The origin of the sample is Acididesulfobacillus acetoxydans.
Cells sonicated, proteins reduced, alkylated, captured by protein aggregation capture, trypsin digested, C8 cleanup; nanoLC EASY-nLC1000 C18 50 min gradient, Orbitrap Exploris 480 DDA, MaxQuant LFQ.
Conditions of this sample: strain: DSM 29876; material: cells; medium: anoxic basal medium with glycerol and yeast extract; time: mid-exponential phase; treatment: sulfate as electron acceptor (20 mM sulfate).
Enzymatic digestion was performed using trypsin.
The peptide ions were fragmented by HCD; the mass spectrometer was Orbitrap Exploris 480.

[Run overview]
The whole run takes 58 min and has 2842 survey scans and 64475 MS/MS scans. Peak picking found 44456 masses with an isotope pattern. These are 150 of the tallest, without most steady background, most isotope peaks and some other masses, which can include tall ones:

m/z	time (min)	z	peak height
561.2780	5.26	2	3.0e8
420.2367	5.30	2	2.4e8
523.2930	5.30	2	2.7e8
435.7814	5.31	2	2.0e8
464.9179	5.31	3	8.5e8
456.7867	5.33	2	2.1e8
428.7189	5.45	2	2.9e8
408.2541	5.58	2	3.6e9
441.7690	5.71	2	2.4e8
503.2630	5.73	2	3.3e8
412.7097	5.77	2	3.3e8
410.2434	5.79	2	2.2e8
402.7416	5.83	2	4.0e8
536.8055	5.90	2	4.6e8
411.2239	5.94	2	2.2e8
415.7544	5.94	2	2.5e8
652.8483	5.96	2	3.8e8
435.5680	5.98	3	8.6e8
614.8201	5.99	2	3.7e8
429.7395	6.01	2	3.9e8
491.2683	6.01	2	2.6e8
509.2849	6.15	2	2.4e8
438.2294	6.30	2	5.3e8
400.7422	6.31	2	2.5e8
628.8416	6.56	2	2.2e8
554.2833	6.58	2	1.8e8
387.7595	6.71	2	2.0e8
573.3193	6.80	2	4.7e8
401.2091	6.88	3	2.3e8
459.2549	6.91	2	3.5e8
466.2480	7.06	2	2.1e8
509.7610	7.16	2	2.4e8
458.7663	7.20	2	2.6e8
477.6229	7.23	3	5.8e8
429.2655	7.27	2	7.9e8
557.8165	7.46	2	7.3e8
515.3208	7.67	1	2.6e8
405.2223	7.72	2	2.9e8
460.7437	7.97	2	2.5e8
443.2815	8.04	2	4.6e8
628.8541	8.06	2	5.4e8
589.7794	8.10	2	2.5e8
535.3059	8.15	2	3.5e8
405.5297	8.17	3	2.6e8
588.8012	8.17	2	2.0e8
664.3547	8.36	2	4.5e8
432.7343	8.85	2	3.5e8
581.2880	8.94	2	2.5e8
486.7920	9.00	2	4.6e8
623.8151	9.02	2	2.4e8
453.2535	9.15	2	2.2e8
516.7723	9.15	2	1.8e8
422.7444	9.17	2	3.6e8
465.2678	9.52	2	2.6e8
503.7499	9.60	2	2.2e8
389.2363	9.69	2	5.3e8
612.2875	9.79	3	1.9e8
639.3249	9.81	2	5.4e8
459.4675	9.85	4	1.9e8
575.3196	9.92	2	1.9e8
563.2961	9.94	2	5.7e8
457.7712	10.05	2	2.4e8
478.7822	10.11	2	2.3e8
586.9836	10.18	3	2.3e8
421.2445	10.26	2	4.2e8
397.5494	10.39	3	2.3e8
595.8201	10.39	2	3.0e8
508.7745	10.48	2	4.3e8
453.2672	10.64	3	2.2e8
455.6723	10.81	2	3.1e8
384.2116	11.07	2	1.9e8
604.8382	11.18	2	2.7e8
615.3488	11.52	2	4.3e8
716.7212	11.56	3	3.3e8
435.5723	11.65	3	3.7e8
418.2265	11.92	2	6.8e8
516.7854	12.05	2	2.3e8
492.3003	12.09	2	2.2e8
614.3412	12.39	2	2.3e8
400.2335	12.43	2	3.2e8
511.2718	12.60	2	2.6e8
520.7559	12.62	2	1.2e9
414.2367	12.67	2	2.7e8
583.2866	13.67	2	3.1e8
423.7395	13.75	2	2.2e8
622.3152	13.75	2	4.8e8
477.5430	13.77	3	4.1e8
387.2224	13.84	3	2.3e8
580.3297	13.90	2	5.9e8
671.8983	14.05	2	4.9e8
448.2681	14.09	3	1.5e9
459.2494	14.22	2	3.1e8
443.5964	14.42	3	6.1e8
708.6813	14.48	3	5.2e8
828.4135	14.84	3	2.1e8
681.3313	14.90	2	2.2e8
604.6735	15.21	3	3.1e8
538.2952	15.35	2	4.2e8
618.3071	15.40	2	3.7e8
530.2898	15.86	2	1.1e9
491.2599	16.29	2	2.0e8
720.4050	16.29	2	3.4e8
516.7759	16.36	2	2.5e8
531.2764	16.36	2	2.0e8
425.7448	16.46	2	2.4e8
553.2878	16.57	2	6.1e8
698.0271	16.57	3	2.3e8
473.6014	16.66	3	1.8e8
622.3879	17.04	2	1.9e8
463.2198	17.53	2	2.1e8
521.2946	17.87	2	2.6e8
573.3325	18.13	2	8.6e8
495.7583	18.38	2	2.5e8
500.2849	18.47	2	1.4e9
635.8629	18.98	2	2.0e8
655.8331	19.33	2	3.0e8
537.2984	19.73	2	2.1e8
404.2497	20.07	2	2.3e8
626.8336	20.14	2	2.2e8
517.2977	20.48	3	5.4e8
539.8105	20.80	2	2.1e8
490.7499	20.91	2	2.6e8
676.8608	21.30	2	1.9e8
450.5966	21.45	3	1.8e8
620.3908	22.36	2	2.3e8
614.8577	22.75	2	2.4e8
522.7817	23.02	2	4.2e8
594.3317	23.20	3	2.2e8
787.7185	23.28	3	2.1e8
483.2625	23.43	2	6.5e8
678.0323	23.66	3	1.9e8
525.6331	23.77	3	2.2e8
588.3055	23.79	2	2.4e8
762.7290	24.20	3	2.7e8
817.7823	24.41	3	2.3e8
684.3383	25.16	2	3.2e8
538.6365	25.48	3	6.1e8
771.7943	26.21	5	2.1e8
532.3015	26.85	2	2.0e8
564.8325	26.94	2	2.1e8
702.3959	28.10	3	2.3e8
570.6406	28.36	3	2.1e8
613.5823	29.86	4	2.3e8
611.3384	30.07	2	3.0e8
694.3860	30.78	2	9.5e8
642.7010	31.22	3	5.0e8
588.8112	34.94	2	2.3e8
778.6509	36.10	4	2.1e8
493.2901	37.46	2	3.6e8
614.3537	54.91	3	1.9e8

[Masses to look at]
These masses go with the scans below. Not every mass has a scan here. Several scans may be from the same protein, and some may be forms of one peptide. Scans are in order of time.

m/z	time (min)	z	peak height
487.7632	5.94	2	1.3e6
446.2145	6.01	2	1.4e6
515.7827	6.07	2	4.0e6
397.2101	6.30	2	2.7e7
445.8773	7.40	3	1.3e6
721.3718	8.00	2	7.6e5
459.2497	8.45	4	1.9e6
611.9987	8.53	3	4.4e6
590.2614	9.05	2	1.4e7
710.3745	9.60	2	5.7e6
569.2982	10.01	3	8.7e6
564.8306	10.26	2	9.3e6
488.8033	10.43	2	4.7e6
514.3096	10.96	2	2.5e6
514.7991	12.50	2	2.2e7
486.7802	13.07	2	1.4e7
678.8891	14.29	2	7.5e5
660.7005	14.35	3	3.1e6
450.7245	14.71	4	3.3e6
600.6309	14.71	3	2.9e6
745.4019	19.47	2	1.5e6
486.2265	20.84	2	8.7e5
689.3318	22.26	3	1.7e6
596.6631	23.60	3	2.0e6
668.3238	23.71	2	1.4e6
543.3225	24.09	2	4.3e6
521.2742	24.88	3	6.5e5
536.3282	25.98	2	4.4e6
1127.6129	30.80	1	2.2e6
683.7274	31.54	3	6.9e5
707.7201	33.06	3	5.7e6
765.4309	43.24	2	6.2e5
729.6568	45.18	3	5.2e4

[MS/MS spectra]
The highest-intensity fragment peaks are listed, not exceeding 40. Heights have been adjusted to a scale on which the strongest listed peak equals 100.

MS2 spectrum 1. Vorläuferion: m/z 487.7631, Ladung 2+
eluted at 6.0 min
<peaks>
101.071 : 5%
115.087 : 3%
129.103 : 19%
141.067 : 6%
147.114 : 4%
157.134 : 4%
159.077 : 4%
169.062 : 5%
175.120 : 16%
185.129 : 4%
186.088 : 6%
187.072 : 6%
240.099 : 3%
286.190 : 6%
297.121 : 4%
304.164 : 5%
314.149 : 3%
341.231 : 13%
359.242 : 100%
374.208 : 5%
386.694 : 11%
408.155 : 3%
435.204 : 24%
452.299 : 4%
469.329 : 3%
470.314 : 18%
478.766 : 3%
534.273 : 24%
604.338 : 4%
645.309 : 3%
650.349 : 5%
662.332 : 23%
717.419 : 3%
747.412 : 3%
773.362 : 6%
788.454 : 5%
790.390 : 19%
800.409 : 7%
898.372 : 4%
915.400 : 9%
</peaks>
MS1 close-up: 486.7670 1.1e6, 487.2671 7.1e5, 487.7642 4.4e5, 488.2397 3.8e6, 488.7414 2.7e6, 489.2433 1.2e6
Matched peaks: -
ID: no reliable match

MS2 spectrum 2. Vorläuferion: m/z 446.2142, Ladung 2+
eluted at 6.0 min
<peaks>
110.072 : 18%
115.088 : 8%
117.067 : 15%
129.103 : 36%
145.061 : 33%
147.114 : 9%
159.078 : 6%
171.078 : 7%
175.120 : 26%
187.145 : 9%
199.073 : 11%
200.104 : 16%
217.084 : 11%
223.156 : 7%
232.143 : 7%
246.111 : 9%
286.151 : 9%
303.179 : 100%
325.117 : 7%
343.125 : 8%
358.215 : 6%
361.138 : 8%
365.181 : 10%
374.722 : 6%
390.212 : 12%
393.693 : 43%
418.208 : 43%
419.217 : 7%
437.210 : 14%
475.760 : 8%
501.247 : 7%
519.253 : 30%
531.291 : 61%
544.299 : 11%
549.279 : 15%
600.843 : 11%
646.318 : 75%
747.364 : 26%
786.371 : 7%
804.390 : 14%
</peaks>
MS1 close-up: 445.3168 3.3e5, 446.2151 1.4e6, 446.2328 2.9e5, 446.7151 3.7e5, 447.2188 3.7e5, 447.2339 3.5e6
Matched peaks: {"303.179": "y2", "646.318": "y5", "531.291": "y4", "393.693": "y7-H2O++", "418.208": "y3", "145.061": "b2", "747.364": "y6", "175.120": "y1", "117.067": "a2", "437.210": "p-H2O++", "804.390": "y7", "199.073": "internal TD-H2O", "217.084": "internal TD", "365.181": "y6-H2O++", "246.111": "b3", "286.151": "y2-NH3", "343.125": "b4-H2O", "361.138": "b4", "786.371": "y7-H2O", "159.078": "internal GT"}
ID: SGTDLDQR
Estimated probability: 0.99
From: Tyrosine recombinase XerD (xerD, A0A8S0X601)

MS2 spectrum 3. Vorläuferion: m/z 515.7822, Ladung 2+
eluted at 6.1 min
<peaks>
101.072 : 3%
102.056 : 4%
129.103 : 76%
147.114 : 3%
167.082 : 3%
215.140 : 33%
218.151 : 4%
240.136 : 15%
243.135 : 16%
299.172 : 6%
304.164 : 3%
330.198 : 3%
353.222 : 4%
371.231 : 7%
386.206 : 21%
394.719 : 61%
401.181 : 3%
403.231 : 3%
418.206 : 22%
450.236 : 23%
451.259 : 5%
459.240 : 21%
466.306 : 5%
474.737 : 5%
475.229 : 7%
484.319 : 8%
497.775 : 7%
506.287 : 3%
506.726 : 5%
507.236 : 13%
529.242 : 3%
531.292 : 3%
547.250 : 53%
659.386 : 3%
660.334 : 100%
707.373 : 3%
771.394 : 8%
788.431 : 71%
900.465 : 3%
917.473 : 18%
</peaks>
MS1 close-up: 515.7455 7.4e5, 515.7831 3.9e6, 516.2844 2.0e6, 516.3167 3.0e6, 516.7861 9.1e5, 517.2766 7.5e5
Matched peaks: {"660.334": "y5", "788.431": "y6", "394.719": "y6++", "547.250": "y4", "215.140": "a2", "450.236": "y7-H2O++", "418.206": "y3", "386.206": "y6-NH3++", "459.240": "y7++", "917.473": "y7", "243.135": "b2", "484.319": "b4", "371.231": "b3", "466.306": "b4-H2O", "102.056": "immonium E", "353.222": "b3-H2O", "401.181": "y3-NH3", "529.242": "y4-H2O", "304.164": "y2"}
ID: LEKLENRE
Estimated probability: 0.99
From: Polyhydroxyalkanoate synthesis regulator (DEACI_0844, A0A8S0WEJ7)

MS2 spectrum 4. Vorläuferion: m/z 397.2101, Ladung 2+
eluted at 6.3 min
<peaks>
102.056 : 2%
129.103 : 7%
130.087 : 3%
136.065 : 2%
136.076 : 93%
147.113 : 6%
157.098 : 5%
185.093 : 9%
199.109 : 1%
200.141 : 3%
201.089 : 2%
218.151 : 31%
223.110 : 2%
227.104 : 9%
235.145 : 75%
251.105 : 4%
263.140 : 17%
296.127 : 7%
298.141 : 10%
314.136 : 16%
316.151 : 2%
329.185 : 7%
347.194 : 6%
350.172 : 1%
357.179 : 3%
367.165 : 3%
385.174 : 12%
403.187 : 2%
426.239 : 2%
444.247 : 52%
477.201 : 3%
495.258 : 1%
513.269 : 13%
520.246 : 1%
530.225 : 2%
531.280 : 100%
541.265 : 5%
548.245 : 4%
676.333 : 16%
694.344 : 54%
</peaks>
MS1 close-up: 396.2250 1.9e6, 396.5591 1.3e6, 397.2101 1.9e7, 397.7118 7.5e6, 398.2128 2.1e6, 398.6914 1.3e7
Matched peaks: {"531.280": "y5", "136.076": "immonium Y", "235.145": "a2", "694.344": "y6", "444.247": "y4", "218.151": "y2", "263.140": "b2", "676.333": "y6-H2O", "314.136": "internal SPE", "513.269": "y5-H2O", "385.174": "internal SPEA", "298.141": "internal PEA", "227.104": "internal PE", "185.093": "internal SP", "129.103": "y1-H2O", "329.185": "y3-H2O", "296.127": "internal SPE-H2O", "147.113": "y1", "347.194": "y3", "157.098": "internal SP-CO", "251.105": "internal YS", "130.087": "y1-NH3", "200.141": "y2-H2O", "477.201": "internal YSPE", "223.110": "internal YS-CO", "426.239": "y4-H2O", "102.056": "immonium E", "201.089": "internal EA", "350.172": "b3", "199.109": "internal PE-CO"}
ID: VYSPEAK
Estimated probability: 0.99
From: Aminotransferase (DEACI_1965, A0A8S0VXT4)

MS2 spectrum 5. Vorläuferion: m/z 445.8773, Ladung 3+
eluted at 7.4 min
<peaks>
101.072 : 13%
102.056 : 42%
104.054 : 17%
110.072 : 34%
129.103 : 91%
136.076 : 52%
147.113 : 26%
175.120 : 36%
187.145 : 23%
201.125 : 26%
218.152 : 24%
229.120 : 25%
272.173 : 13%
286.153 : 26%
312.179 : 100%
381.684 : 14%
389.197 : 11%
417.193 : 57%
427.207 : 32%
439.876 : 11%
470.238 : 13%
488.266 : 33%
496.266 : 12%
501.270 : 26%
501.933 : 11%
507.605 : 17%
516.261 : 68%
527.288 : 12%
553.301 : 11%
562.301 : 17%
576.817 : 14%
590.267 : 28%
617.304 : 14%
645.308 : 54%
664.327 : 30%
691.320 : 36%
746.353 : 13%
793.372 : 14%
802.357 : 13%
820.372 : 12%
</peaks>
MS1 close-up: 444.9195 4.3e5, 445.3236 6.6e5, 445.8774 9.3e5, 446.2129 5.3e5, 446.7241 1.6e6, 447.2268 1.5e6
Matched peaks: {"312.179": "y2", "516.261": "b4", "417.193": "b3", "645.308": "b5", "136.076": "immonium Y", "102.056": "immonium E", "175.120": "y1", "691.320": "y5", "110.072": "immonium H", "488.266": "a4", "427.207": "y3", "590.267": "y4", "286.153": "b2", "201.125": "internal VE-CO", "229.120": "internal VE", "104.054": "immonium M", "746.353": "b6", "802.357": "y6-H2O", "389.197": "a3", "439.876": "p-H2O+++"}
ID: REMVETYDHR
Estimated probability: 0.99
From: Aminotransferase (DEACI_1965, A0A8S0VXT4)

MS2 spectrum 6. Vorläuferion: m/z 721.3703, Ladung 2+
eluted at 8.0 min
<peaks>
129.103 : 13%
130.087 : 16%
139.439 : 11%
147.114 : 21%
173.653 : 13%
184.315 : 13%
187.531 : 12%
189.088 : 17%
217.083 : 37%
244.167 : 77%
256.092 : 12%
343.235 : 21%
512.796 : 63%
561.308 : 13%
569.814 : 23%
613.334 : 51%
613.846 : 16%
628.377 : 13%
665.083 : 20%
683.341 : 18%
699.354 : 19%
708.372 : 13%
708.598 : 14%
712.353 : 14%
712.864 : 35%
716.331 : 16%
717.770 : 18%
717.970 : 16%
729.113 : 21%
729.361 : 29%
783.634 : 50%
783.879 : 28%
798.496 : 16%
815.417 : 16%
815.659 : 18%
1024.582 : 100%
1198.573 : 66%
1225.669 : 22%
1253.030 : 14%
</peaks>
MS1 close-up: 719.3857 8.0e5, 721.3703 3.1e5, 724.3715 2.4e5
Matched peaks: {"244.167": "y2", "1198.573": "b11", "147.114": "y1", "130.087": "y1-NH3", "712.353": "p-H2O++", "129.103": "y1-H2O"}
ID: EAVGEPDKKDEPK
Estimated probability: 0.60
From: Sec-independent protein translocase protein TatA (tatA, A0A8S0W4F2), if the peptide is right

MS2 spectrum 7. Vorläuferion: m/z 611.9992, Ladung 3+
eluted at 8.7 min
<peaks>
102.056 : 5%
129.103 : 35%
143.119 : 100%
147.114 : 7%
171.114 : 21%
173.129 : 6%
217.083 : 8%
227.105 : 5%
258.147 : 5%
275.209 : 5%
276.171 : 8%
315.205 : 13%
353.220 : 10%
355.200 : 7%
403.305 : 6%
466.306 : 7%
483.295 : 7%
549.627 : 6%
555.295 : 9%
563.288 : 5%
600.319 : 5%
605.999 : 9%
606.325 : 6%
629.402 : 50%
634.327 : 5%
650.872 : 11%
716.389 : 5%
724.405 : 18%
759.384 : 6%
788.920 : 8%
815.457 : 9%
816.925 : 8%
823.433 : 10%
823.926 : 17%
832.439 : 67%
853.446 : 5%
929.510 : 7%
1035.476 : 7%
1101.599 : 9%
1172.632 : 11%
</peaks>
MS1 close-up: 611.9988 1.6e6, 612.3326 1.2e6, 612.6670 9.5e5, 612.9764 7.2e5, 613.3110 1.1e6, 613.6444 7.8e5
Matched peaks: {"143.119": "a2", "832.439": "y15++", "629.402": "y5", "129.103": "y1-H2O", "171.114": "b2", "724.405": "y13++", "823.926": "y15-NH3++", "315.205": "y5++", "1172.632": "y11", "650.872": "y12++", "823.433": "y15-H2O++", "605.999": "p-H2O+++", "815.457": "y7", "555.295": "y15+++", "1101.599": "y10", "217.083": "internal SE", "788.920": "y14++", "276.171": "internal FK", "929.510": "y8", "355.200": "internal PEK", "147.114": "y1", "483.295": "internal PEKK", "606.325": "p-NH3+++", "403.305": "y3", "275.209": "y2", "102.056": "immonium E", "227.105": "internal EP", "258.147": "b3"}
ID: GISEFKAATNGEPEKKK
Estimated probability: 0.99
From: Sec-independent protein translocase protein TatA (tatA, A0A8S0W4F2)

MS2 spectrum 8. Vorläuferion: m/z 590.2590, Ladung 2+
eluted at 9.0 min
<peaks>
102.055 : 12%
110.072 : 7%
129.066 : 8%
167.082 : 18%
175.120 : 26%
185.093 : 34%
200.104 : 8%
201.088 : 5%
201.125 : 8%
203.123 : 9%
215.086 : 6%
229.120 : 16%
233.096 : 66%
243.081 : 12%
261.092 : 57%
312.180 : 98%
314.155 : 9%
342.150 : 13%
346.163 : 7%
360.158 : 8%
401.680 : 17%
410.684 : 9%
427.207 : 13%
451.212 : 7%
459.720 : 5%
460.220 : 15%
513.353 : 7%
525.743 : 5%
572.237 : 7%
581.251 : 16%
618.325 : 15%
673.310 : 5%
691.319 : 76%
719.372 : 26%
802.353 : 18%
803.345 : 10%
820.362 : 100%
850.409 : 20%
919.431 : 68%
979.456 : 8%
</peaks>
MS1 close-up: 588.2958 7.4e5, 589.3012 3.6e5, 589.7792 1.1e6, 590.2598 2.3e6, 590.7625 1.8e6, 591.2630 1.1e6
Relative to scan 5, this peptide measures about 156.11 Da lighter. Shared peaks include scan 5's y1, y2, y3 and y5. Shifted by that mass: scan 5's b3 to 261.092 (b2 here), b4 to 360.158 (b3 here).
Matched peaks: {"820.362": "y6", "312.180": "y2", "691.319": "y5", "919.431": "y7", "233.096": "a2", "261.092": "b2", "175.120": "y1", "802.353": "y6-H2O", "401.680": "y6-H2O++", "581.251": "p-H2O++", "229.120": "internal VE", "460.220": "y7++", "342.150": "b3-H2O", "427.207": "y3", "102.055": "a1", "243.081": "b2-H2O", "410.684": "y6++", "360.158": "b3", "201.125": "internal VE-CO", "572.237": "b5-H2O", "110.072": "immonium H", "451.212": "y7-H2O++", "346.163": "y5++", "673.310": "y5-H2O", "525.743": "y8++"}
ID: EMVETYDHR
Estimated probability: 0.99
From: Aminotransferase (DEACI_1965, A0A8S0VXT4)
Looks chimeric with: AGAEMTSQEVR, charge 2, m/z 589.78; its peaks: b2 129.066, b3 200.104, y5 618.325, y6 719.372, y7 850.409, y8 979.456

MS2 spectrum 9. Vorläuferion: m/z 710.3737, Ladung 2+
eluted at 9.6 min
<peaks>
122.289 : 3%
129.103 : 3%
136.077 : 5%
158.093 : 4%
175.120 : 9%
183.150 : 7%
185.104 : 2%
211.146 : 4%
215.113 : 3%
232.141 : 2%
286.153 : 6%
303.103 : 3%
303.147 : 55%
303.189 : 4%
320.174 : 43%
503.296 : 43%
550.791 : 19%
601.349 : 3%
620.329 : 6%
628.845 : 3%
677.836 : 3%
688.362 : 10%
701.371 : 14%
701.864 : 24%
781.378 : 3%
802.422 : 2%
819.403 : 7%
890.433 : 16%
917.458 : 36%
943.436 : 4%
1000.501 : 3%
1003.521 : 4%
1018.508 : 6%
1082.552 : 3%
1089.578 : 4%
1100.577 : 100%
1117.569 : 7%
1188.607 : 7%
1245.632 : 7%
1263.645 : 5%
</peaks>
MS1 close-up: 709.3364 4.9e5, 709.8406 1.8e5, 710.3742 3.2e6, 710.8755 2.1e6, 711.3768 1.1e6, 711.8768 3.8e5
Matched peaks: {"1100.577": "y11", "303.147": "b2-NH3", "320.174": "b2", "503.296": "y5", "917.458": "b8", "701.864": "p-NH3++", "550.791": "y11++", "890.433": "y9", "701.371": "p-H2O++", "175.120": "y1", "1245.632": "b12", "183.150": "internal PI-CO", "1117.569": "b10", "819.403": "y8", "1188.607": "b11", "286.153": "y3-NH3", "1018.508": "b9", "620.329": "y12-NH3++", "136.077": "immonium Y", "1089.578": "a10", "211.146": "internal PI", "1003.521": "y10", "158.093": "y1-NH3", "628.845": "y12++", "601.349": "b5", "215.113": "y2-NH3", "232.141": "y2", "802.422": "b7"}
ID: YRPIASNDTVAGR
Estimated probability: 0.99
From: OmpA protein (DEACI_2045, A0A8S0VYM5)

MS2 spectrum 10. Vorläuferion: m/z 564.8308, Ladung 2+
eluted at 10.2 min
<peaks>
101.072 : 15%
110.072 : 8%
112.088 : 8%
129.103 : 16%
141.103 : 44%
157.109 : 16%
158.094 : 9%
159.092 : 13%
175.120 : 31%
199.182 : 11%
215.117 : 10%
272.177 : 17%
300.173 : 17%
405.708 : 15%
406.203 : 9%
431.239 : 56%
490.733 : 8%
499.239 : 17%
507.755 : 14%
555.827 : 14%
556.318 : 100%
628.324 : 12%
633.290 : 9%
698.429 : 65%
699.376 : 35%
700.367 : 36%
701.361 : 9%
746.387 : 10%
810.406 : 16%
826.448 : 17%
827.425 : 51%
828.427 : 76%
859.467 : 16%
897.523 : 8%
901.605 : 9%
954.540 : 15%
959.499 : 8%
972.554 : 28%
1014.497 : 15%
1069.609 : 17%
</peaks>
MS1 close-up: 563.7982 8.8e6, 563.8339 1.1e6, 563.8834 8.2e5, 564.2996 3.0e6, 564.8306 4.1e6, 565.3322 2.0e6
Matched peaks: {"556.318": "p-NH3++", "698.429": "b6", "431.239": "y4", "175.120": "y1", "972.554": "y9", "157.109": "y1-H2O", "859.467": "y8", "101.072": "immonium Q", "954.540": "b9", "555.827": "p-H2O++", "215.117": "y2-NH3", "746.387": "y7", "158.094": "y1-NH3", "633.290": "y6", "897.523": "b8", "112.088": "immonium R-NH3"}
ID: RILISDQAGR
Estimated probability: 0.99
From: Citramalate synthase (DEACI_0065, A0A8S0VVG6)

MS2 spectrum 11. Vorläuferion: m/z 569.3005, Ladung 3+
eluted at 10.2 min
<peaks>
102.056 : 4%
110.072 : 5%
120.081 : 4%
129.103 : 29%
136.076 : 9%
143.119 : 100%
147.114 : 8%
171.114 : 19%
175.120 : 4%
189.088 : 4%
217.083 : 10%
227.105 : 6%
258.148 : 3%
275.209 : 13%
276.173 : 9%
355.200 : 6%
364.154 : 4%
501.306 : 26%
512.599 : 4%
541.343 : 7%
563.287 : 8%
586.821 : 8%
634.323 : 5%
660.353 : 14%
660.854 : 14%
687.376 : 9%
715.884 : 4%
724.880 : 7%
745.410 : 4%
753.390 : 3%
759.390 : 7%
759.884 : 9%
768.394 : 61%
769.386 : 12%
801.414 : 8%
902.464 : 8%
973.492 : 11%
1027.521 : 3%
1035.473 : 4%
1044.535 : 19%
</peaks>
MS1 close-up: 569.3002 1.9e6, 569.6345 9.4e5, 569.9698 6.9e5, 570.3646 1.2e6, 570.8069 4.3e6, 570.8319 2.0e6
Against scan 7, the neutral mass is about 128.10 Da lighter. Recurring here: scan 7's b2, b3, y1 and y2. Moved by the same mass: scan 7's y5 to 501.306 (y4 here), y7 to 687.376 (y6 here), y8 to 801.414 (y7 here), y10 to 973.492 (y9 here), y11 to 1044.535 (y10 here).
Matched peaks: {"143.119": "a2", "768.394": "y14++", "129.103": "y1-H2O", "501.306": "y4", "171.114": "b2", "1044.535": "y10", "660.854": "y12++ iso1", "660.353": "y12++", "275.209": "y2", "973.492": "y9", "217.083": "internal SE", "276.173": "internal FK", "687.376": "y6", "759.884": "y14-NH3++", "147.114": "y1", "801.414": "y7", "586.821": "y11++", "902.464": "y8", "759.390": "y14-H2O++", "724.880": "y13++", "227.105": "internal EP", "355.200": "internal PEK", "189.088": "internal SE-CO", "512.599": "y14+++", "102.056": "immonium E", "120.081": "immonium F", "364.154": "internal SEF", "1027.521": "y10-NH3", "258.148": "b3"}
ID: GISEFKAATNGEPEKK
Estimated probability: 0.99
From: Sec-independent protein translocase protein TatA (tatA, A0A8S0W4F2)

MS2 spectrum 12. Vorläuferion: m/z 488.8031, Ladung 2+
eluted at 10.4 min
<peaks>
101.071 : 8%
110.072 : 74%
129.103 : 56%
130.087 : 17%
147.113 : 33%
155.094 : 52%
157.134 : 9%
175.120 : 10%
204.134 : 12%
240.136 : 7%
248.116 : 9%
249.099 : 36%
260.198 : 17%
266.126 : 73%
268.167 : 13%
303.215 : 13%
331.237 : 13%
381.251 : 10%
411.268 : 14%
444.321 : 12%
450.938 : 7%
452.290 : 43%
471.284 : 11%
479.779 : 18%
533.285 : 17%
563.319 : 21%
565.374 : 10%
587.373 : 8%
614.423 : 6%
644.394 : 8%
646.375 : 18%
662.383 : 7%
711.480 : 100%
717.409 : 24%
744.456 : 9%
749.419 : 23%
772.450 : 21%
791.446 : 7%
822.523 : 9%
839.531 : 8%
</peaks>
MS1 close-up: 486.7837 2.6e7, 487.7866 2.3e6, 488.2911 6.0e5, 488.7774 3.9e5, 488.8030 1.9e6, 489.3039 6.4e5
Matched peaks: {"711.480": "y7", "110.072": "immonium H", "266.126": "b2", "129.103": "y1-H2O", "452.290": "internal PAVIA", "249.099": "b2-NH3", "147.113": "y1", "717.409": "b7", "646.375": "b6", "533.285": "b5", "260.198": "y2", "130.087": "y1-NH3", "268.167": "internal PAV", "331.237": "y3", "444.321": "y4", "381.251": "internal PAVI", "565.374": "internal PAVIAI", "822.523": "y8-NH3", "248.116": "b2-H2O", "839.531": "y8", "101.071": "immonium Q", "614.423": "y6"}
ID: HQPAVIAIK
Estimated probability: 0.99
From: ABC-2 family transporter protein (DEACI_0906, A0A8S0Y422)

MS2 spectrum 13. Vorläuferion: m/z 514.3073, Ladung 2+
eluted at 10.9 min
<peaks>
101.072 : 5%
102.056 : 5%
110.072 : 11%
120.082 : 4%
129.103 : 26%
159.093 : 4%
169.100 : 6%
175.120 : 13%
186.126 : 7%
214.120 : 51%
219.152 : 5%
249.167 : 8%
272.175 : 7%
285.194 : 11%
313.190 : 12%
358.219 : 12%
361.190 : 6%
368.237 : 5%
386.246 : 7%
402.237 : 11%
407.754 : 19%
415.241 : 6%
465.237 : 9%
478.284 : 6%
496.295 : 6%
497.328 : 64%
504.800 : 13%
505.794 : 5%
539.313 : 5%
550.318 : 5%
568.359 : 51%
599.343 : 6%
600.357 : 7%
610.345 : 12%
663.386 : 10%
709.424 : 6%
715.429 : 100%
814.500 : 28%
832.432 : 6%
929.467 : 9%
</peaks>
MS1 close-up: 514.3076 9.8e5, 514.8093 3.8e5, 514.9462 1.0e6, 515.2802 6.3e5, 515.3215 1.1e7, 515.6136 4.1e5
Matched peaks: {"715.429": "y6", "497.328": "y4", "214.120": "b3", "568.359": "y5", "814.500": "y7", "407.754": "y7++", "175.120": "y1", "358.219": "y6++", "313.190": "b4", "610.345": "b7-H2O", "285.194": "a4", "186.126": "a3", "272.175": "y2", "169.100": "internal AP", "505.794": "p-NH3++", "120.082": "immonium F"}
ID: GGVVFAPKPR
Estimated probability: 0.99
From: Large ribosomal subunit protein uL4 (rplD, A0A8S0WEH9)

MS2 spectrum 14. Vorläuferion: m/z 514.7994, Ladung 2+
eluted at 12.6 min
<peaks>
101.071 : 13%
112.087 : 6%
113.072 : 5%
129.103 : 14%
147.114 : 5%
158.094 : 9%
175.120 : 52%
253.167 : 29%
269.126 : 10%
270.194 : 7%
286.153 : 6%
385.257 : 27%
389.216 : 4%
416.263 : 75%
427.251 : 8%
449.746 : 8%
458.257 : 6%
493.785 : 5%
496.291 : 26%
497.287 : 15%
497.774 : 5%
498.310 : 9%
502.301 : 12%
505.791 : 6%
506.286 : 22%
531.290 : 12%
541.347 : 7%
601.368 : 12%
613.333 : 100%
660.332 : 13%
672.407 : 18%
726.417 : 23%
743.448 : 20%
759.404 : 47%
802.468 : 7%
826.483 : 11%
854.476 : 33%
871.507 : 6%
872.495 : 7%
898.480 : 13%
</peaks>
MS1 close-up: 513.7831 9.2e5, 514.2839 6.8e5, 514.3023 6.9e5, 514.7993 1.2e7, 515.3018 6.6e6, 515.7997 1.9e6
Matched peaks: {"613.333": "b5", "416.263": "y3", "175.120": "y1", "759.404": "y6", "854.476": "b7", "253.167": "b2-NH3", "726.417": "b6", "506.286": "p-NH3++", "660.332": "y5", "898.480": "y7-NH3", "101.071": "immonium Q", "531.290": "y4", "826.483": "a7", "498.310": "b4", "158.094": "y1-NH3", "449.746": "y7-NH3++", "270.194": "b2", "505.791": "p-H2O++", "286.153": "y2-NH3", "112.087": "immonium R-NH3", "458.257": "y7++"}
ID: LRVEDLQR
Estimated probability: 0.99
From: Aminotransferase (DEACI_1965, A0A8S0VXT4)
Looks chimeric with: GTQAAVLVDR, charge 2, m/z 515.29; its peaks: y3 389.216, y4 502.301, y5 601.368, y6 672.407, y7 743.448, y8 871.507

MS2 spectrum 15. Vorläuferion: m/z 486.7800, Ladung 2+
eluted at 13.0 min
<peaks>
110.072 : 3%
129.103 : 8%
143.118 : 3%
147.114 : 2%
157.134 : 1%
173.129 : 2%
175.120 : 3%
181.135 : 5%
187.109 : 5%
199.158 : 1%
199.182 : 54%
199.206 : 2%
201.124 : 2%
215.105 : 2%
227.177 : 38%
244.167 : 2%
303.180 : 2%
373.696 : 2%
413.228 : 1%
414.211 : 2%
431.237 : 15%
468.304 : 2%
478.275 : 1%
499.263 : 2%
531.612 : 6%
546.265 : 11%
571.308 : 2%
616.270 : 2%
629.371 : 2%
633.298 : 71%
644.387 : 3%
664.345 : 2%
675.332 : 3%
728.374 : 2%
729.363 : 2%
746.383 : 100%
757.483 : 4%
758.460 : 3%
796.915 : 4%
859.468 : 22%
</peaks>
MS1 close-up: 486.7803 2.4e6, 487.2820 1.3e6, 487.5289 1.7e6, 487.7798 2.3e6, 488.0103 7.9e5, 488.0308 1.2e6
Against scan 10, this peptide measures about 156.10 Da lighter. The peaks in common include scan 10's y1, y4, y6, y7 and y8.
Matched peaks: {"746.383": "y7", "633.298": "y6", "199.182": "a2", "227.177": "b2", "859.468": "y8", "431.237": "y4", "546.265": "y5", "175.120": "y1", "728.374": "y7-H2O", "729.363": "y7-NH3", "373.696": "y7++", "201.124": "internal IS", "303.180": "y3", "414.211": "y4-NH3", "173.129": "internal IS-CO", "616.270": "y6-NH3", "413.228": "y4-H2O"}
ID: ILISDQAGR
Estimated probability: 0.99
From: Citramalate synthase (DEACI_0065, A0A8S0VVG6)

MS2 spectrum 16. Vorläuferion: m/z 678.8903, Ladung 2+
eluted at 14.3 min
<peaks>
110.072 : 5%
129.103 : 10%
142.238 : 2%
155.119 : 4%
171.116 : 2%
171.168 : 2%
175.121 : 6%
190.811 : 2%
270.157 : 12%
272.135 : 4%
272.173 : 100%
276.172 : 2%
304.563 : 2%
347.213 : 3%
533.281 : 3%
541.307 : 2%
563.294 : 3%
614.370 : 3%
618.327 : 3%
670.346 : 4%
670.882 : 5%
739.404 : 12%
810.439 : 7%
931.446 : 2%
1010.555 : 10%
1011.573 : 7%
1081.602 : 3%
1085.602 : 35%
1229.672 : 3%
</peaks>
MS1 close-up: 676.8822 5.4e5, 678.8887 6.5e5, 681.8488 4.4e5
Matched peaks: {"272.173": "y2", "1085.602": "b10", "1010.555": "y9", "175.121": "y1", "347.213": "b3", "1081.602": "y10", "614.370": "b6", "171.116": "internal GI", "276.172": "b2", "541.307": "y10++"}
ID: KFAPGILKDDPR
Estimated probability: 0.90
From: Citramalate synthase (DEACI_0065, A0A8S0VVG6)

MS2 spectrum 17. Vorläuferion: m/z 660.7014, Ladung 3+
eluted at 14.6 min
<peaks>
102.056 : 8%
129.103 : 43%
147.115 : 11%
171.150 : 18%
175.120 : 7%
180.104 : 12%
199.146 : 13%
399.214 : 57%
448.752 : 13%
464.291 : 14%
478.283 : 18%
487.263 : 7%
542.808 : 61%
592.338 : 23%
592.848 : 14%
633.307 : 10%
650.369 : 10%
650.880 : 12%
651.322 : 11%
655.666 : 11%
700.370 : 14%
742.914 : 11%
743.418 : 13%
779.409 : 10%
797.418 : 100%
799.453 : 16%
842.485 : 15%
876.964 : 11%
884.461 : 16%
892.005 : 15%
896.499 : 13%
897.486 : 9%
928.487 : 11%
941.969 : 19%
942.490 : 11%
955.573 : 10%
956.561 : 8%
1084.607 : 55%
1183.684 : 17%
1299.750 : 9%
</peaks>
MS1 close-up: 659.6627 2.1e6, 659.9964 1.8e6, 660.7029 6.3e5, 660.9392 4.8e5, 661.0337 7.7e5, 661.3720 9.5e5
Matched peaks: {"797.418": "y7", "542.808": "b9++", "399.214": "y7++", "1084.607": "b9", "129.103": "y1-H2O", "592.338": "b10++", "478.283": "b8++", "1183.684": "b10", "842.485": "b7", "700.370": "y6", "448.752": "y8++", "896.499": "y8", "876.964": "y15++", "147.115": "y1", "955.573": "b8", "779.409": "y7-H2O", "102.056": "immonium E"}
ID: VKERLSELEVPSHETVK
Estimated probability: 0.90
From: Polyhydroxyalkanoate synthesis regulator (DEACI_0844, A0A8S0WEJ7)

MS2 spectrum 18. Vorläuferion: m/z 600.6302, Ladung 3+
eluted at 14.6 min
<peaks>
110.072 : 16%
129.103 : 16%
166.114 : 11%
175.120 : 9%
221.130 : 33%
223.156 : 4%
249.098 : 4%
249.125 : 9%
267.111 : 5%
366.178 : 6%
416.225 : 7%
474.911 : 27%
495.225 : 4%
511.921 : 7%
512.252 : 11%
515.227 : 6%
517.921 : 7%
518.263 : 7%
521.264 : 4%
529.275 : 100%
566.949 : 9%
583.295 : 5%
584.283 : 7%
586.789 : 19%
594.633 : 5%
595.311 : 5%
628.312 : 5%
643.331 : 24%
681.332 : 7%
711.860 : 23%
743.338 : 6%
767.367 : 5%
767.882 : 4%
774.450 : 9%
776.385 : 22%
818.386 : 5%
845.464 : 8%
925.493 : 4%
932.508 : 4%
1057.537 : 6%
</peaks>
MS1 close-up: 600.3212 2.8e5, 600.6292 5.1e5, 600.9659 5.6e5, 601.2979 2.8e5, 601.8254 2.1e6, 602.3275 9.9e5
Matched peaks: {"529.275": "y9++", "221.130": "a2", "474.911": "y12+++", "643.331": "y11++", "711.860": "y12++", "776.385": "y13++", "586.789": "y10++", "110.072": "immonium H", "166.114": "y2++", "249.125": "b2", "566.949": "y14+++", "175.120": "y1", "416.225": "y7++", "517.921": "y13+++", "515.227": "b4", "366.178": "internal HID", "1057.537": "y9", "743.338": "b6", "628.312": "b5", "267.111": "internal EH", "249.098": "internal EH-H2O", "495.225": "internal EHID"}
ID: TFEHIDPETVGNERR
Estimated probability: 0.99
From: Citramalate synthase (DEACI_0065, A0A8S0VVG6)

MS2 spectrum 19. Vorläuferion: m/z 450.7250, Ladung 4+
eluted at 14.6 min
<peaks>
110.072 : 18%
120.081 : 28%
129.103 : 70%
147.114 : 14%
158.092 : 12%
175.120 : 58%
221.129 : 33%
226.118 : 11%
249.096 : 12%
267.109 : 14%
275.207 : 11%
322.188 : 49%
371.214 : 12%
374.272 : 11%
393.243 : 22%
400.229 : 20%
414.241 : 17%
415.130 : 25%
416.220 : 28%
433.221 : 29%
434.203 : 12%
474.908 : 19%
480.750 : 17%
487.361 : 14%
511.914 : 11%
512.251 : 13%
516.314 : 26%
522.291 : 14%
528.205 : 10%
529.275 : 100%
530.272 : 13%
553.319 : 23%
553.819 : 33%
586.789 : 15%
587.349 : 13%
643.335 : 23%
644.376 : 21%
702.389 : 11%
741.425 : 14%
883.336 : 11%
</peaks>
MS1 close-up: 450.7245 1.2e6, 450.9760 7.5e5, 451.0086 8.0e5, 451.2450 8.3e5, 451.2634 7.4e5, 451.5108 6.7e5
Same neutral mass as scan 18, at another charge and at about the same time. The peaks in common include scan 18's y1, y9++, y10++, y11++ and y12+++.
Matched peaks: {"529.275": "y9++", "175.120": "y1", "221.129": "a2", "120.081": "immonium F", "643.335": "y11++", "474.908": "y12+++", "110.072": "immonium H", "480.750": "y8++", "586.789": "y10++", "158.092": "y1-NH3"}
ID: TFEHIDPETVGNERR
Estimated probability: 0.99
From: Citramalate synthase (DEACI_0065, A0A8S0VVG6)

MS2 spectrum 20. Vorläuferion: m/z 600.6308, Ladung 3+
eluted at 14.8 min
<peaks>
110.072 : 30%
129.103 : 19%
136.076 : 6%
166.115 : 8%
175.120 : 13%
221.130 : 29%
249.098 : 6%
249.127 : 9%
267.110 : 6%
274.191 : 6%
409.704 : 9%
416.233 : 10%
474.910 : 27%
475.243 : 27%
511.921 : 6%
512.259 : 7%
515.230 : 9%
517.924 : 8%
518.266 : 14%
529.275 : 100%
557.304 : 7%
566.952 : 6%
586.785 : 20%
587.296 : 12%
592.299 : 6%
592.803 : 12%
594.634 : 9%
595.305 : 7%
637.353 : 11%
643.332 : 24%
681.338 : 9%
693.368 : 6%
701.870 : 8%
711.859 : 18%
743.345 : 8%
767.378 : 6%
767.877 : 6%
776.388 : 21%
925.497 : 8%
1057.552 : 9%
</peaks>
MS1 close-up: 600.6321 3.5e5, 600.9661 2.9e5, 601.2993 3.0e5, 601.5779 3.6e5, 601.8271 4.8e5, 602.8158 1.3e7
Same neutral mass as scan 19, at another charge and at about the same time. Shared peaks include that scan's y1, y9++, y10++, y11++ and y12+++.
Matched peaks: {"529.275": "y9++", "110.072": "immonium H", "221.130": "a2", "475.243": "y12+++ iso1", "474.910": "y12+++", "643.332": "y11++", "776.388": "y13++", "586.785": "y10++", "711.859": "y12++", "175.120": "y1", "416.233": "y7++", "515.230": "b4", "1057.552": "y9", "249.127": "b2", "594.634": "p-H2O+++", "517.924": "y13+++", "743.345": "b6", "166.115": "y2++", "566.952": "y14+++", "267.110": "internal EH", "767.877": "y13-NH3++", "249.098": "internal EH-H2O", "767.378": "y13-H2O++"}
ID: TFEHIDPETVGNERR
Estimated probability: 0.99
From: Citramalate synthase (DEACI_0065, A0A8S0VVG6)

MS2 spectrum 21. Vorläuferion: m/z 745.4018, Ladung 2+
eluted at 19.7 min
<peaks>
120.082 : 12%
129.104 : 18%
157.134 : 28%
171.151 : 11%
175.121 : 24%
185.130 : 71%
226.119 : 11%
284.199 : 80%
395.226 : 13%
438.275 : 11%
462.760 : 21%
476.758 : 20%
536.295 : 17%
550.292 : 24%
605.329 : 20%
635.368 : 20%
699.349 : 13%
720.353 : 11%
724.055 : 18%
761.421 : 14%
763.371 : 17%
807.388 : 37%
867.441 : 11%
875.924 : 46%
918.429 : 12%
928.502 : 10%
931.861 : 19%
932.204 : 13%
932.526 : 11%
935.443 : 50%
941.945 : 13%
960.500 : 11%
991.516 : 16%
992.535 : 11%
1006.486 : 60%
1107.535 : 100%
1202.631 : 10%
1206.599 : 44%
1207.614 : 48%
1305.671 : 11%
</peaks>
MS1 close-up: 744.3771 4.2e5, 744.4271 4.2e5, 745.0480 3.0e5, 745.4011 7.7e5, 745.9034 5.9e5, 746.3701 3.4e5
Matched peaks: {"1107.535": "y10", "284.199": "b3", "185.130": "b2", "1006.486": "y9", "935.443": "y8", "1206.599": "y11", "807.388": "y7", "157.134": "a2", "175.121": "y1", "605.329": "y5", "918.429": "y8-NH3", "1305.671": "y12", "720.353": "y6"}
ID: ALVVTAQSDETISR
Estimated probability: 0.99
From: Large ribosomal subunit protein uL4 (rplD, A0A8S0WEH9)

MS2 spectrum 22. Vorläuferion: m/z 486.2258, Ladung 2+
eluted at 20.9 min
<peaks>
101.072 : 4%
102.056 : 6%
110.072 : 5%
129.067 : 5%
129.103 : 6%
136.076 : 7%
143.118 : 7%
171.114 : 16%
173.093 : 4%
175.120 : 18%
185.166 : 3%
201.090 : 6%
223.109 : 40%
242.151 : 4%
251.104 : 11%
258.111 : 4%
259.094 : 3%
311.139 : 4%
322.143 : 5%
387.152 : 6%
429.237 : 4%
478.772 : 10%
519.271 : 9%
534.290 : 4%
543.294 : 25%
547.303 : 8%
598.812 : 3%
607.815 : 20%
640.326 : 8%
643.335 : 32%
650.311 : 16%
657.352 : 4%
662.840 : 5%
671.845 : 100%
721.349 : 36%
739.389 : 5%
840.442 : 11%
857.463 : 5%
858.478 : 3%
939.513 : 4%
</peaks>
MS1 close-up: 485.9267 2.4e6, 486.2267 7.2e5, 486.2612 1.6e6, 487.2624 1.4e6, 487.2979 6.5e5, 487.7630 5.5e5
Matched peaks: {"223.109": "a2", "721.349": "y6", "175.120": "y1", "650.311": "y5", "251.104": "b2", "519.271": "y4", "136.076": "immonium Y", "322.143": "b3"}
ID: SYAMTGWR
Estimated probability: 0.99
From: Aminotransferase (DEACI_1965, A0A8S0VXT4)

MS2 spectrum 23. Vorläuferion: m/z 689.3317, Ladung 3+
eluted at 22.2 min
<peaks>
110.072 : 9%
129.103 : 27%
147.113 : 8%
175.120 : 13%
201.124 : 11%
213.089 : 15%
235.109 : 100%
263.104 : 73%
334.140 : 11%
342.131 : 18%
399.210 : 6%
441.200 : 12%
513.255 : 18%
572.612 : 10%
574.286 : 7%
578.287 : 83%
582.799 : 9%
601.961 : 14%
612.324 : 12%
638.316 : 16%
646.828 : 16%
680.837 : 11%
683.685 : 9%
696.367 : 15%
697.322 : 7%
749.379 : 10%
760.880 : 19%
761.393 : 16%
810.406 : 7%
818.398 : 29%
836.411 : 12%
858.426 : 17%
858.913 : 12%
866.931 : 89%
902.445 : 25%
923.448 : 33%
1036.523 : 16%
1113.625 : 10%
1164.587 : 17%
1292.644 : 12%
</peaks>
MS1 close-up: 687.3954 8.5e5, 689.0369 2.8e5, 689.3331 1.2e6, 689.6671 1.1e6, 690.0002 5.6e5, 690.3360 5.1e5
Matched peaks: {"235.109": "a2", "866.931": "y15++", "578.287": "y15+++", "263.104": "b2", "923.448": "y8", "818.398": "y14++", "902.445": "y16++", "760.880": "y13++", "342.131": "internal PDE", "513.255": "y4", "1164.587": "y10", "638.316": "y11-NH3++", "646.828": "y11++", "1036.523": "y9", "213.089": "internal PD", "696.367": "y12++", "601.961": "y16+++", "175.120": "y1", "836.411": "y7", "441.200": "internal PDEV", "1292.644": "y11", "612.324": "y5", "334.140": "b3", "201.124": "internal IS", "749.379": "y6", "582.799": "y10++", "110.072": "immonium H", "574.286": "y10-NH3++", "697.322": "internal PDEVQQ", "399.210": "y3"}
ID: DFAPDEVQQISSHVNHSR
Estimated probability: 0.99
From: Integrator complex subunit 11 (DEACI_2884, A0A8S0XZ37)

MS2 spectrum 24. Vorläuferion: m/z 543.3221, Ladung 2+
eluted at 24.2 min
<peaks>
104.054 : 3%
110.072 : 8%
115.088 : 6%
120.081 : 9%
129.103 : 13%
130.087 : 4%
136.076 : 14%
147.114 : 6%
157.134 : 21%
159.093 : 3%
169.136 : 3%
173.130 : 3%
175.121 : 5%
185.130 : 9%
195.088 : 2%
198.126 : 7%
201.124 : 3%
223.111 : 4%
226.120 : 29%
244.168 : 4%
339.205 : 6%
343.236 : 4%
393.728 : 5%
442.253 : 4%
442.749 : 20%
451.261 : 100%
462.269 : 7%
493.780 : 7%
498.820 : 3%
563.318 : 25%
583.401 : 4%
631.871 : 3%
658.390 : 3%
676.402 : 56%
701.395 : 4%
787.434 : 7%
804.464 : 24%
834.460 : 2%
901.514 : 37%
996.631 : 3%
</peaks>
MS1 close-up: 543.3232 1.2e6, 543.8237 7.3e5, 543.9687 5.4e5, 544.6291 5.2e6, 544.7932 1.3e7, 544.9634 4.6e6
Matched peaks: {"451.261": "y8++", "676.402": "y6", "901.514": "y8", "226.120": "internal PQ", "563.318": "y5", "804.464": "y7", "157.134": "a2", "442.749": "y8-NH3++", "185.130": "b2", "787.434": "y7-NH3", "462.269": "y4", "198.126": "internal PQ-CO", "339.205": "internal LPQ", "393.728": "y7-H2O++", "175.121": "y1", "442.253": "y8-H2O++", "173.130": "internal SL-CO", "658.390": "y6-H2O", "201.124": "internal SL"}
ID: ALPQLTSLSR
Estimated probability: 0.99
From: Citramalate synthase (DEACI_0065, A0A8S0VVG6)

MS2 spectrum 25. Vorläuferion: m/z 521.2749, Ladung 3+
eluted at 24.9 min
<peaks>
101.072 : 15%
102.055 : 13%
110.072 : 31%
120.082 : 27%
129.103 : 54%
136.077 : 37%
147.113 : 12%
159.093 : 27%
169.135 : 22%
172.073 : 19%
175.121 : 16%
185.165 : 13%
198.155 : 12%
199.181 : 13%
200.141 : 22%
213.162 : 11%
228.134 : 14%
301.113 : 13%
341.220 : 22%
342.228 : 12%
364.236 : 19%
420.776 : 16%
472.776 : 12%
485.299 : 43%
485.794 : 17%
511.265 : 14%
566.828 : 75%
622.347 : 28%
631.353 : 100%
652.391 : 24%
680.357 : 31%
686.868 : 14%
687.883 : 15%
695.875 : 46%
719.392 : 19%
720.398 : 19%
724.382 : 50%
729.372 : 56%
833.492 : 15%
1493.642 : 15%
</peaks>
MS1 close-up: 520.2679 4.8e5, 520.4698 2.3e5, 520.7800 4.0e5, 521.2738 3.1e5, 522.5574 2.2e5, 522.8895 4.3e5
Matched peaks: {"631.353": "y10++", "566.828": "y9++", "724.382": "y12++", "695.875": "y11++", "485.299": "y8++", "136.077": "immonium Y", "622.347": "y10-H2O++", "364.236": "y6++", "172.073": "b2", "420.776": "y7++", "175.121": "y1", "686.868": "y11-H2O++", "102.055": "immonium E", "301.113": "b3"}
ID: NGEEYELSLRVPR
Estimated probability: 0.99
From: Integrator complex subunit 11 (DEACI_2884, A0A8S0XZ37)

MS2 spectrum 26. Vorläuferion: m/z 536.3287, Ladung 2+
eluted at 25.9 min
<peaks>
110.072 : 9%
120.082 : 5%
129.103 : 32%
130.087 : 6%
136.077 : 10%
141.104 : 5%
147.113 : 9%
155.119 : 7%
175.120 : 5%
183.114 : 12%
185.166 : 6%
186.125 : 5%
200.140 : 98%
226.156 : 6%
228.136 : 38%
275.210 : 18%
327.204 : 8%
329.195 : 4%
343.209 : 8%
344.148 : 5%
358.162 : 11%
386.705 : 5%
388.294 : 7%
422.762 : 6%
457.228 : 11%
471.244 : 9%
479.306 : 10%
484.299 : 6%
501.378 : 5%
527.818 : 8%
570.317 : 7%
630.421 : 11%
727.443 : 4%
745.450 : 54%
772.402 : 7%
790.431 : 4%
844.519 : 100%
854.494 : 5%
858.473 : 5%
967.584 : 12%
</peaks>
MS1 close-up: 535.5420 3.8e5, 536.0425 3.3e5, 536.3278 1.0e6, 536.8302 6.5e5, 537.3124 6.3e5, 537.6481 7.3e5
Matched peaks: {"844.519": "y7", "200.140": "a2", "745.450": "y6", "228.136": "b2", "129.103": "y1-H2O", "275.210": "y2", "630.421": "y5", "358.162": "internal DEL", "457.228": "internal LVDE", "479.306": "y8++", "147.113": "y1", "527.818": "p-NH3++", "327.204": "b3", "388.294": "y3", "422.762": "y7++", "130.087": "y1-NH3", "501.378": "y4", "344.148": "internal VDE", "727.443": "y6-H2O"}
ID: NLVDELIKK
Estimated probability: 0.99
From: Polyhydroxyalkanoate synthesis regulator (DEACI_0844, A0A8S0WEJ7)

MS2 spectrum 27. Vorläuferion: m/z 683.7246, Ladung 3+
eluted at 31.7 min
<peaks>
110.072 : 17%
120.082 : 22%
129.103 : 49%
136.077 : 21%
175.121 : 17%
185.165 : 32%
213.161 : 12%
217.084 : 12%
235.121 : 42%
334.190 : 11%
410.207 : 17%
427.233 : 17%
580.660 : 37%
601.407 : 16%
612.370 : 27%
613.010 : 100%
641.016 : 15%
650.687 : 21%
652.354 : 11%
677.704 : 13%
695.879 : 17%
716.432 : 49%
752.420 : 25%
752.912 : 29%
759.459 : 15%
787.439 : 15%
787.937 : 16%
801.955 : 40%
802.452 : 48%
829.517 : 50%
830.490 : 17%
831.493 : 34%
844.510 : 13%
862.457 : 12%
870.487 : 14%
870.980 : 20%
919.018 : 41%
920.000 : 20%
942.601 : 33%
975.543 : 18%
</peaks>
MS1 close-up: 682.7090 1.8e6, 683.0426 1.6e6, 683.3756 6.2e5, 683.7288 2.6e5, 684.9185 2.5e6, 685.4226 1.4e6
Matched peaks: {"613.010": "y16+++", "802.452": "y14++ iso1", "919.018": "y16++", "801.955": "y14++", "580.660": "y15+++", "185.165": "a2", "752.420": "y13++", "975.543": "y17++", "110.072": "immonium H", "695.879": "y12++", "175.121": "y1", "601.407": "y5", "870.487": "y15++", "213.161": "b2", "334.190": "internal PHV", "652.354": "y11++"}
ID: VLPHVLSEQAMDKLLTVR
Estimated probability: 0.98
From: Tyrosine recombinase XerD (xerD, A0A8S0X601)

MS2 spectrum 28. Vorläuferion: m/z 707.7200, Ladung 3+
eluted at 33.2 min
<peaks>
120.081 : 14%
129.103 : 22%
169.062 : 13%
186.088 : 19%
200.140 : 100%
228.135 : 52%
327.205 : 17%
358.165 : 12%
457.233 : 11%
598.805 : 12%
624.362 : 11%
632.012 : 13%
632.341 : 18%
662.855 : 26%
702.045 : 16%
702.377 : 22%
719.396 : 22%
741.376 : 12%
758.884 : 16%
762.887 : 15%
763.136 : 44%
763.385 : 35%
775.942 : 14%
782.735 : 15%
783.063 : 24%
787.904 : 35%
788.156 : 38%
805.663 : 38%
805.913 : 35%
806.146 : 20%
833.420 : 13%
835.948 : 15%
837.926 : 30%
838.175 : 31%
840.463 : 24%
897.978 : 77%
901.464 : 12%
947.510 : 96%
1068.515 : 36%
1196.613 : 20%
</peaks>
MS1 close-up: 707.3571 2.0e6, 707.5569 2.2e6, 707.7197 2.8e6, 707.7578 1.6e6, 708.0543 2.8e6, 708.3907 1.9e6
Relative to scan 26, this peptide measures about 1049.50 Da heavier. Recurring here: that scan's b2 and b3. Shifted by that mass, divided by the ion's charge: scan 26's y1 to 1196.613 (y10 here), y7++ to 947.510 (y16++ here).
Matched peaks: {"200.140": "a2", "947.510": "y16++", "897.978": "y15++", "228.135": "b2", "1068.515": "y9", "662.855": "y11++", "840.463": "y14++", "702.377": "p-NH3+++ iso1", "719.396": "y12++", "1196.613": "y10", "632.341": "y16+++ iso1", "327.205": "b3", "702.045": "p-NH3+++", "775.942": "y13++", "632.012": "y16+++", "358.165": "internal DEL", "598.805": "y10++", "457.233": "internal LVDE", "624.362": "y5"}
ID: NLVDELIKKGEEEHQALR
Estimated probability: 0.99
From: Polyhydroxyalkanoate synthesis regulator (DEACI_0844, A0A8S0WEJ7)

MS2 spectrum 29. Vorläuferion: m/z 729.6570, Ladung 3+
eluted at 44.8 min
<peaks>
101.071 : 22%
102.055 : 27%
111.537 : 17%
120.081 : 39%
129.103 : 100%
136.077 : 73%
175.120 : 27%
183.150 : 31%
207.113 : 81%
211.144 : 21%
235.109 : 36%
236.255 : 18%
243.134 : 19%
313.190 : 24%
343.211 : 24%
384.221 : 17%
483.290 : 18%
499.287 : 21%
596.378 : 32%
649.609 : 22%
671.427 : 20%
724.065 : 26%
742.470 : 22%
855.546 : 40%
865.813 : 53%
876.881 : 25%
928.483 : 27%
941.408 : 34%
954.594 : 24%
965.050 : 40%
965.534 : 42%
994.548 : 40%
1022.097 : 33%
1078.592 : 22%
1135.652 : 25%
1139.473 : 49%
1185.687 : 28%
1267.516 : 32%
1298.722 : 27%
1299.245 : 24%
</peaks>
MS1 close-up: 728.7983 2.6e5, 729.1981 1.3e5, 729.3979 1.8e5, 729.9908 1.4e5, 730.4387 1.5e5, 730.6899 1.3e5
Matched peaks: -
ID: no peptide assigned

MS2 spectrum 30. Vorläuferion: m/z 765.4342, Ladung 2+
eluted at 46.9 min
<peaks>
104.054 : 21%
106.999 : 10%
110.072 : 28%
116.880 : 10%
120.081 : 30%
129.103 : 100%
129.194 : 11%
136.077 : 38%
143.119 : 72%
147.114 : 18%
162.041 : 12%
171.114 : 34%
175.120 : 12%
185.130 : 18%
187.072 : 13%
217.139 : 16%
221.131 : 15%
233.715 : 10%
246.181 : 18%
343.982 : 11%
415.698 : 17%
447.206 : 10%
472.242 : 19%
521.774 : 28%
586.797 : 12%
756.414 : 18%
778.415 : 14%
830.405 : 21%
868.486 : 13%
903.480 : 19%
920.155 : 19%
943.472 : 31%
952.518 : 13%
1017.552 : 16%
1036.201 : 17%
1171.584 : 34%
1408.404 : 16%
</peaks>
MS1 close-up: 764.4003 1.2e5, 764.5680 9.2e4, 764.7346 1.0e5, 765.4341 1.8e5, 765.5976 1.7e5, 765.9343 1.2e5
Matched peaks: -
ID: no reliable match

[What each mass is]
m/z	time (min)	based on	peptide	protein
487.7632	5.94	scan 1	unknown	-
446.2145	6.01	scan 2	SGTDLDQR	xerD
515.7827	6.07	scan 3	LEKLENRE	Polyhydroxyalkanoate synthesis regulator (A0A8S0WEJ7)
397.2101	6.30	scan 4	VYSPEAK	Aminotransferase (A0A8S0VXT4)
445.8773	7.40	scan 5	REMVETYDHR	Aminotransferase (A0A8S0VXT4)
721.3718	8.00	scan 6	EAVGEPDKKDEPK (uncertain)	tatA, if the peptide is right
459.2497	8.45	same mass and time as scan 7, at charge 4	GISEFKAATNGEPEKKK	tatA
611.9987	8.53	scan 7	GISEFKAATNGEPEKKK	tatA
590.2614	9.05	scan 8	EMVETYDHR	Aminotransferase (A0A8S0VXT4)
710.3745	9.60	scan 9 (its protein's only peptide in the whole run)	YRPIASNDTVAGR	OmpA protein (A0A8S0VYM5) (rests on one peptide)
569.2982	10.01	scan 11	GISEFKAATNGEPEKK	tatA
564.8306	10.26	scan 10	RILISDQAGR	Citramalate synthase (A0A8S0VVG6)
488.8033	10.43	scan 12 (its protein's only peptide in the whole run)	HQPAVIAIK	ABC-2 family transporter protein (A0A8S0Y422) (rests on one peptide)
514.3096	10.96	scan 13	GGVVFAPKPR	rplD
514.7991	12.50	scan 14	LRVEDLQR	Aminotransferase (A0A8S0VXT4)
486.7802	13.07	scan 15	ILISDQAGR	Citramalate synthase (A0A8S0VVG6)
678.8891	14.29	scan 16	KFAPGILKDDPR	Citramalate synthase (A0A8S0VVG6)
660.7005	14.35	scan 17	VKERLSELEVPSHETVK	Polyhydroxyalkanoate synthesis regulator (A0A8S0WEJ7)
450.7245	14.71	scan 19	TFEHIDPETVGNERR	Citramalate synthase (A0A8S0VVG6)
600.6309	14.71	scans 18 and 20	TFEHIDPETVGNERR	Citramalate synthase (A0A8S0VVG6)
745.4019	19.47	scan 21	ALVVTAQSDETISR	rplD
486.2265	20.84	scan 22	SYAMTGWR	Aminotransferase (A0A8S0VXT4)
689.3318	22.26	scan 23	DFAPDEVQQISSHVNHSR	Integrator complex subunit 11 (A0A8S0XZ37)
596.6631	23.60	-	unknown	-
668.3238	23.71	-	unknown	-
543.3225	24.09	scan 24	ALPQLTSLSR	Citramalate synthase (A0A8S0VVG6)
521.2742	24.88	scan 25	NGEEYELSLRVPR	Integrator complex subunit 11 (A0A8S0XZ37)
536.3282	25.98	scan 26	NLVDELIKK	Polyhydroxyalkanoate synthesis regulator (A0A8S0WEJ7)
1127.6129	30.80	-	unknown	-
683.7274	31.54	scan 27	VLPHVLSEQAMDKLLTVR	xerD
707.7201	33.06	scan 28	NLVDELIKKGEEEHQALR	Polyhydroxyalkanoate synthesis regulator (A0A8S0WEJ7)
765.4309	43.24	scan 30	unknown	-
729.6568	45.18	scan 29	unknown	-

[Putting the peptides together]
- Scans 2 and 27: 2 peptides of Tyrosine recombinase XerD (xerD, A0A8S0X601). These scans cover residues 108-133 of its 297 residues.
- Scans 3, 17, 26 and 28: 4 peptides of Polyhydroxyalkanoate synthesis regulator (DEACI_0844, A0A8S0WEJ7). These scans cover residues 43-60, 71-87 and 100-107 of its 107 residues.
- Scans 4, 5, 8, 14 and 22: 5 peptides of Aminotransferase (DEACI_1965, A0A8S0VXT4). These scans cover residues 150-164, 235-242 and 287-296 of its 386 residues.
- Scans 7 and 11: 2 peptides of Sec-independent protein translocase protein TatA (tatA, A0A8S0W4F2). These scans cover residues 39-55 of its 70 residues. Scan 6 may belong here too.
- Scans 10, 15, 16, 18, 19, 20 and 24: 5 peptides of Citramalate synthase (DEACI_0065, A0A8S0VVG6). These scans cover residues 326-335, 374-397 and 406-417 of its 585 residues.
- Scans 13 and 21: 2 peptides of Large ribosomal subunit protein uL4 (rplD, A0A8S0WEH9). These scans cover residues 86-95 and 152-165 of its 207 residues.
- Scans 23 and 25: 2 peptides of Integrator complex subunit 11 (DEACI_2884, A0A8S0XZ37). These scans cover residues 441-453 and 506-523 of its 833 residues.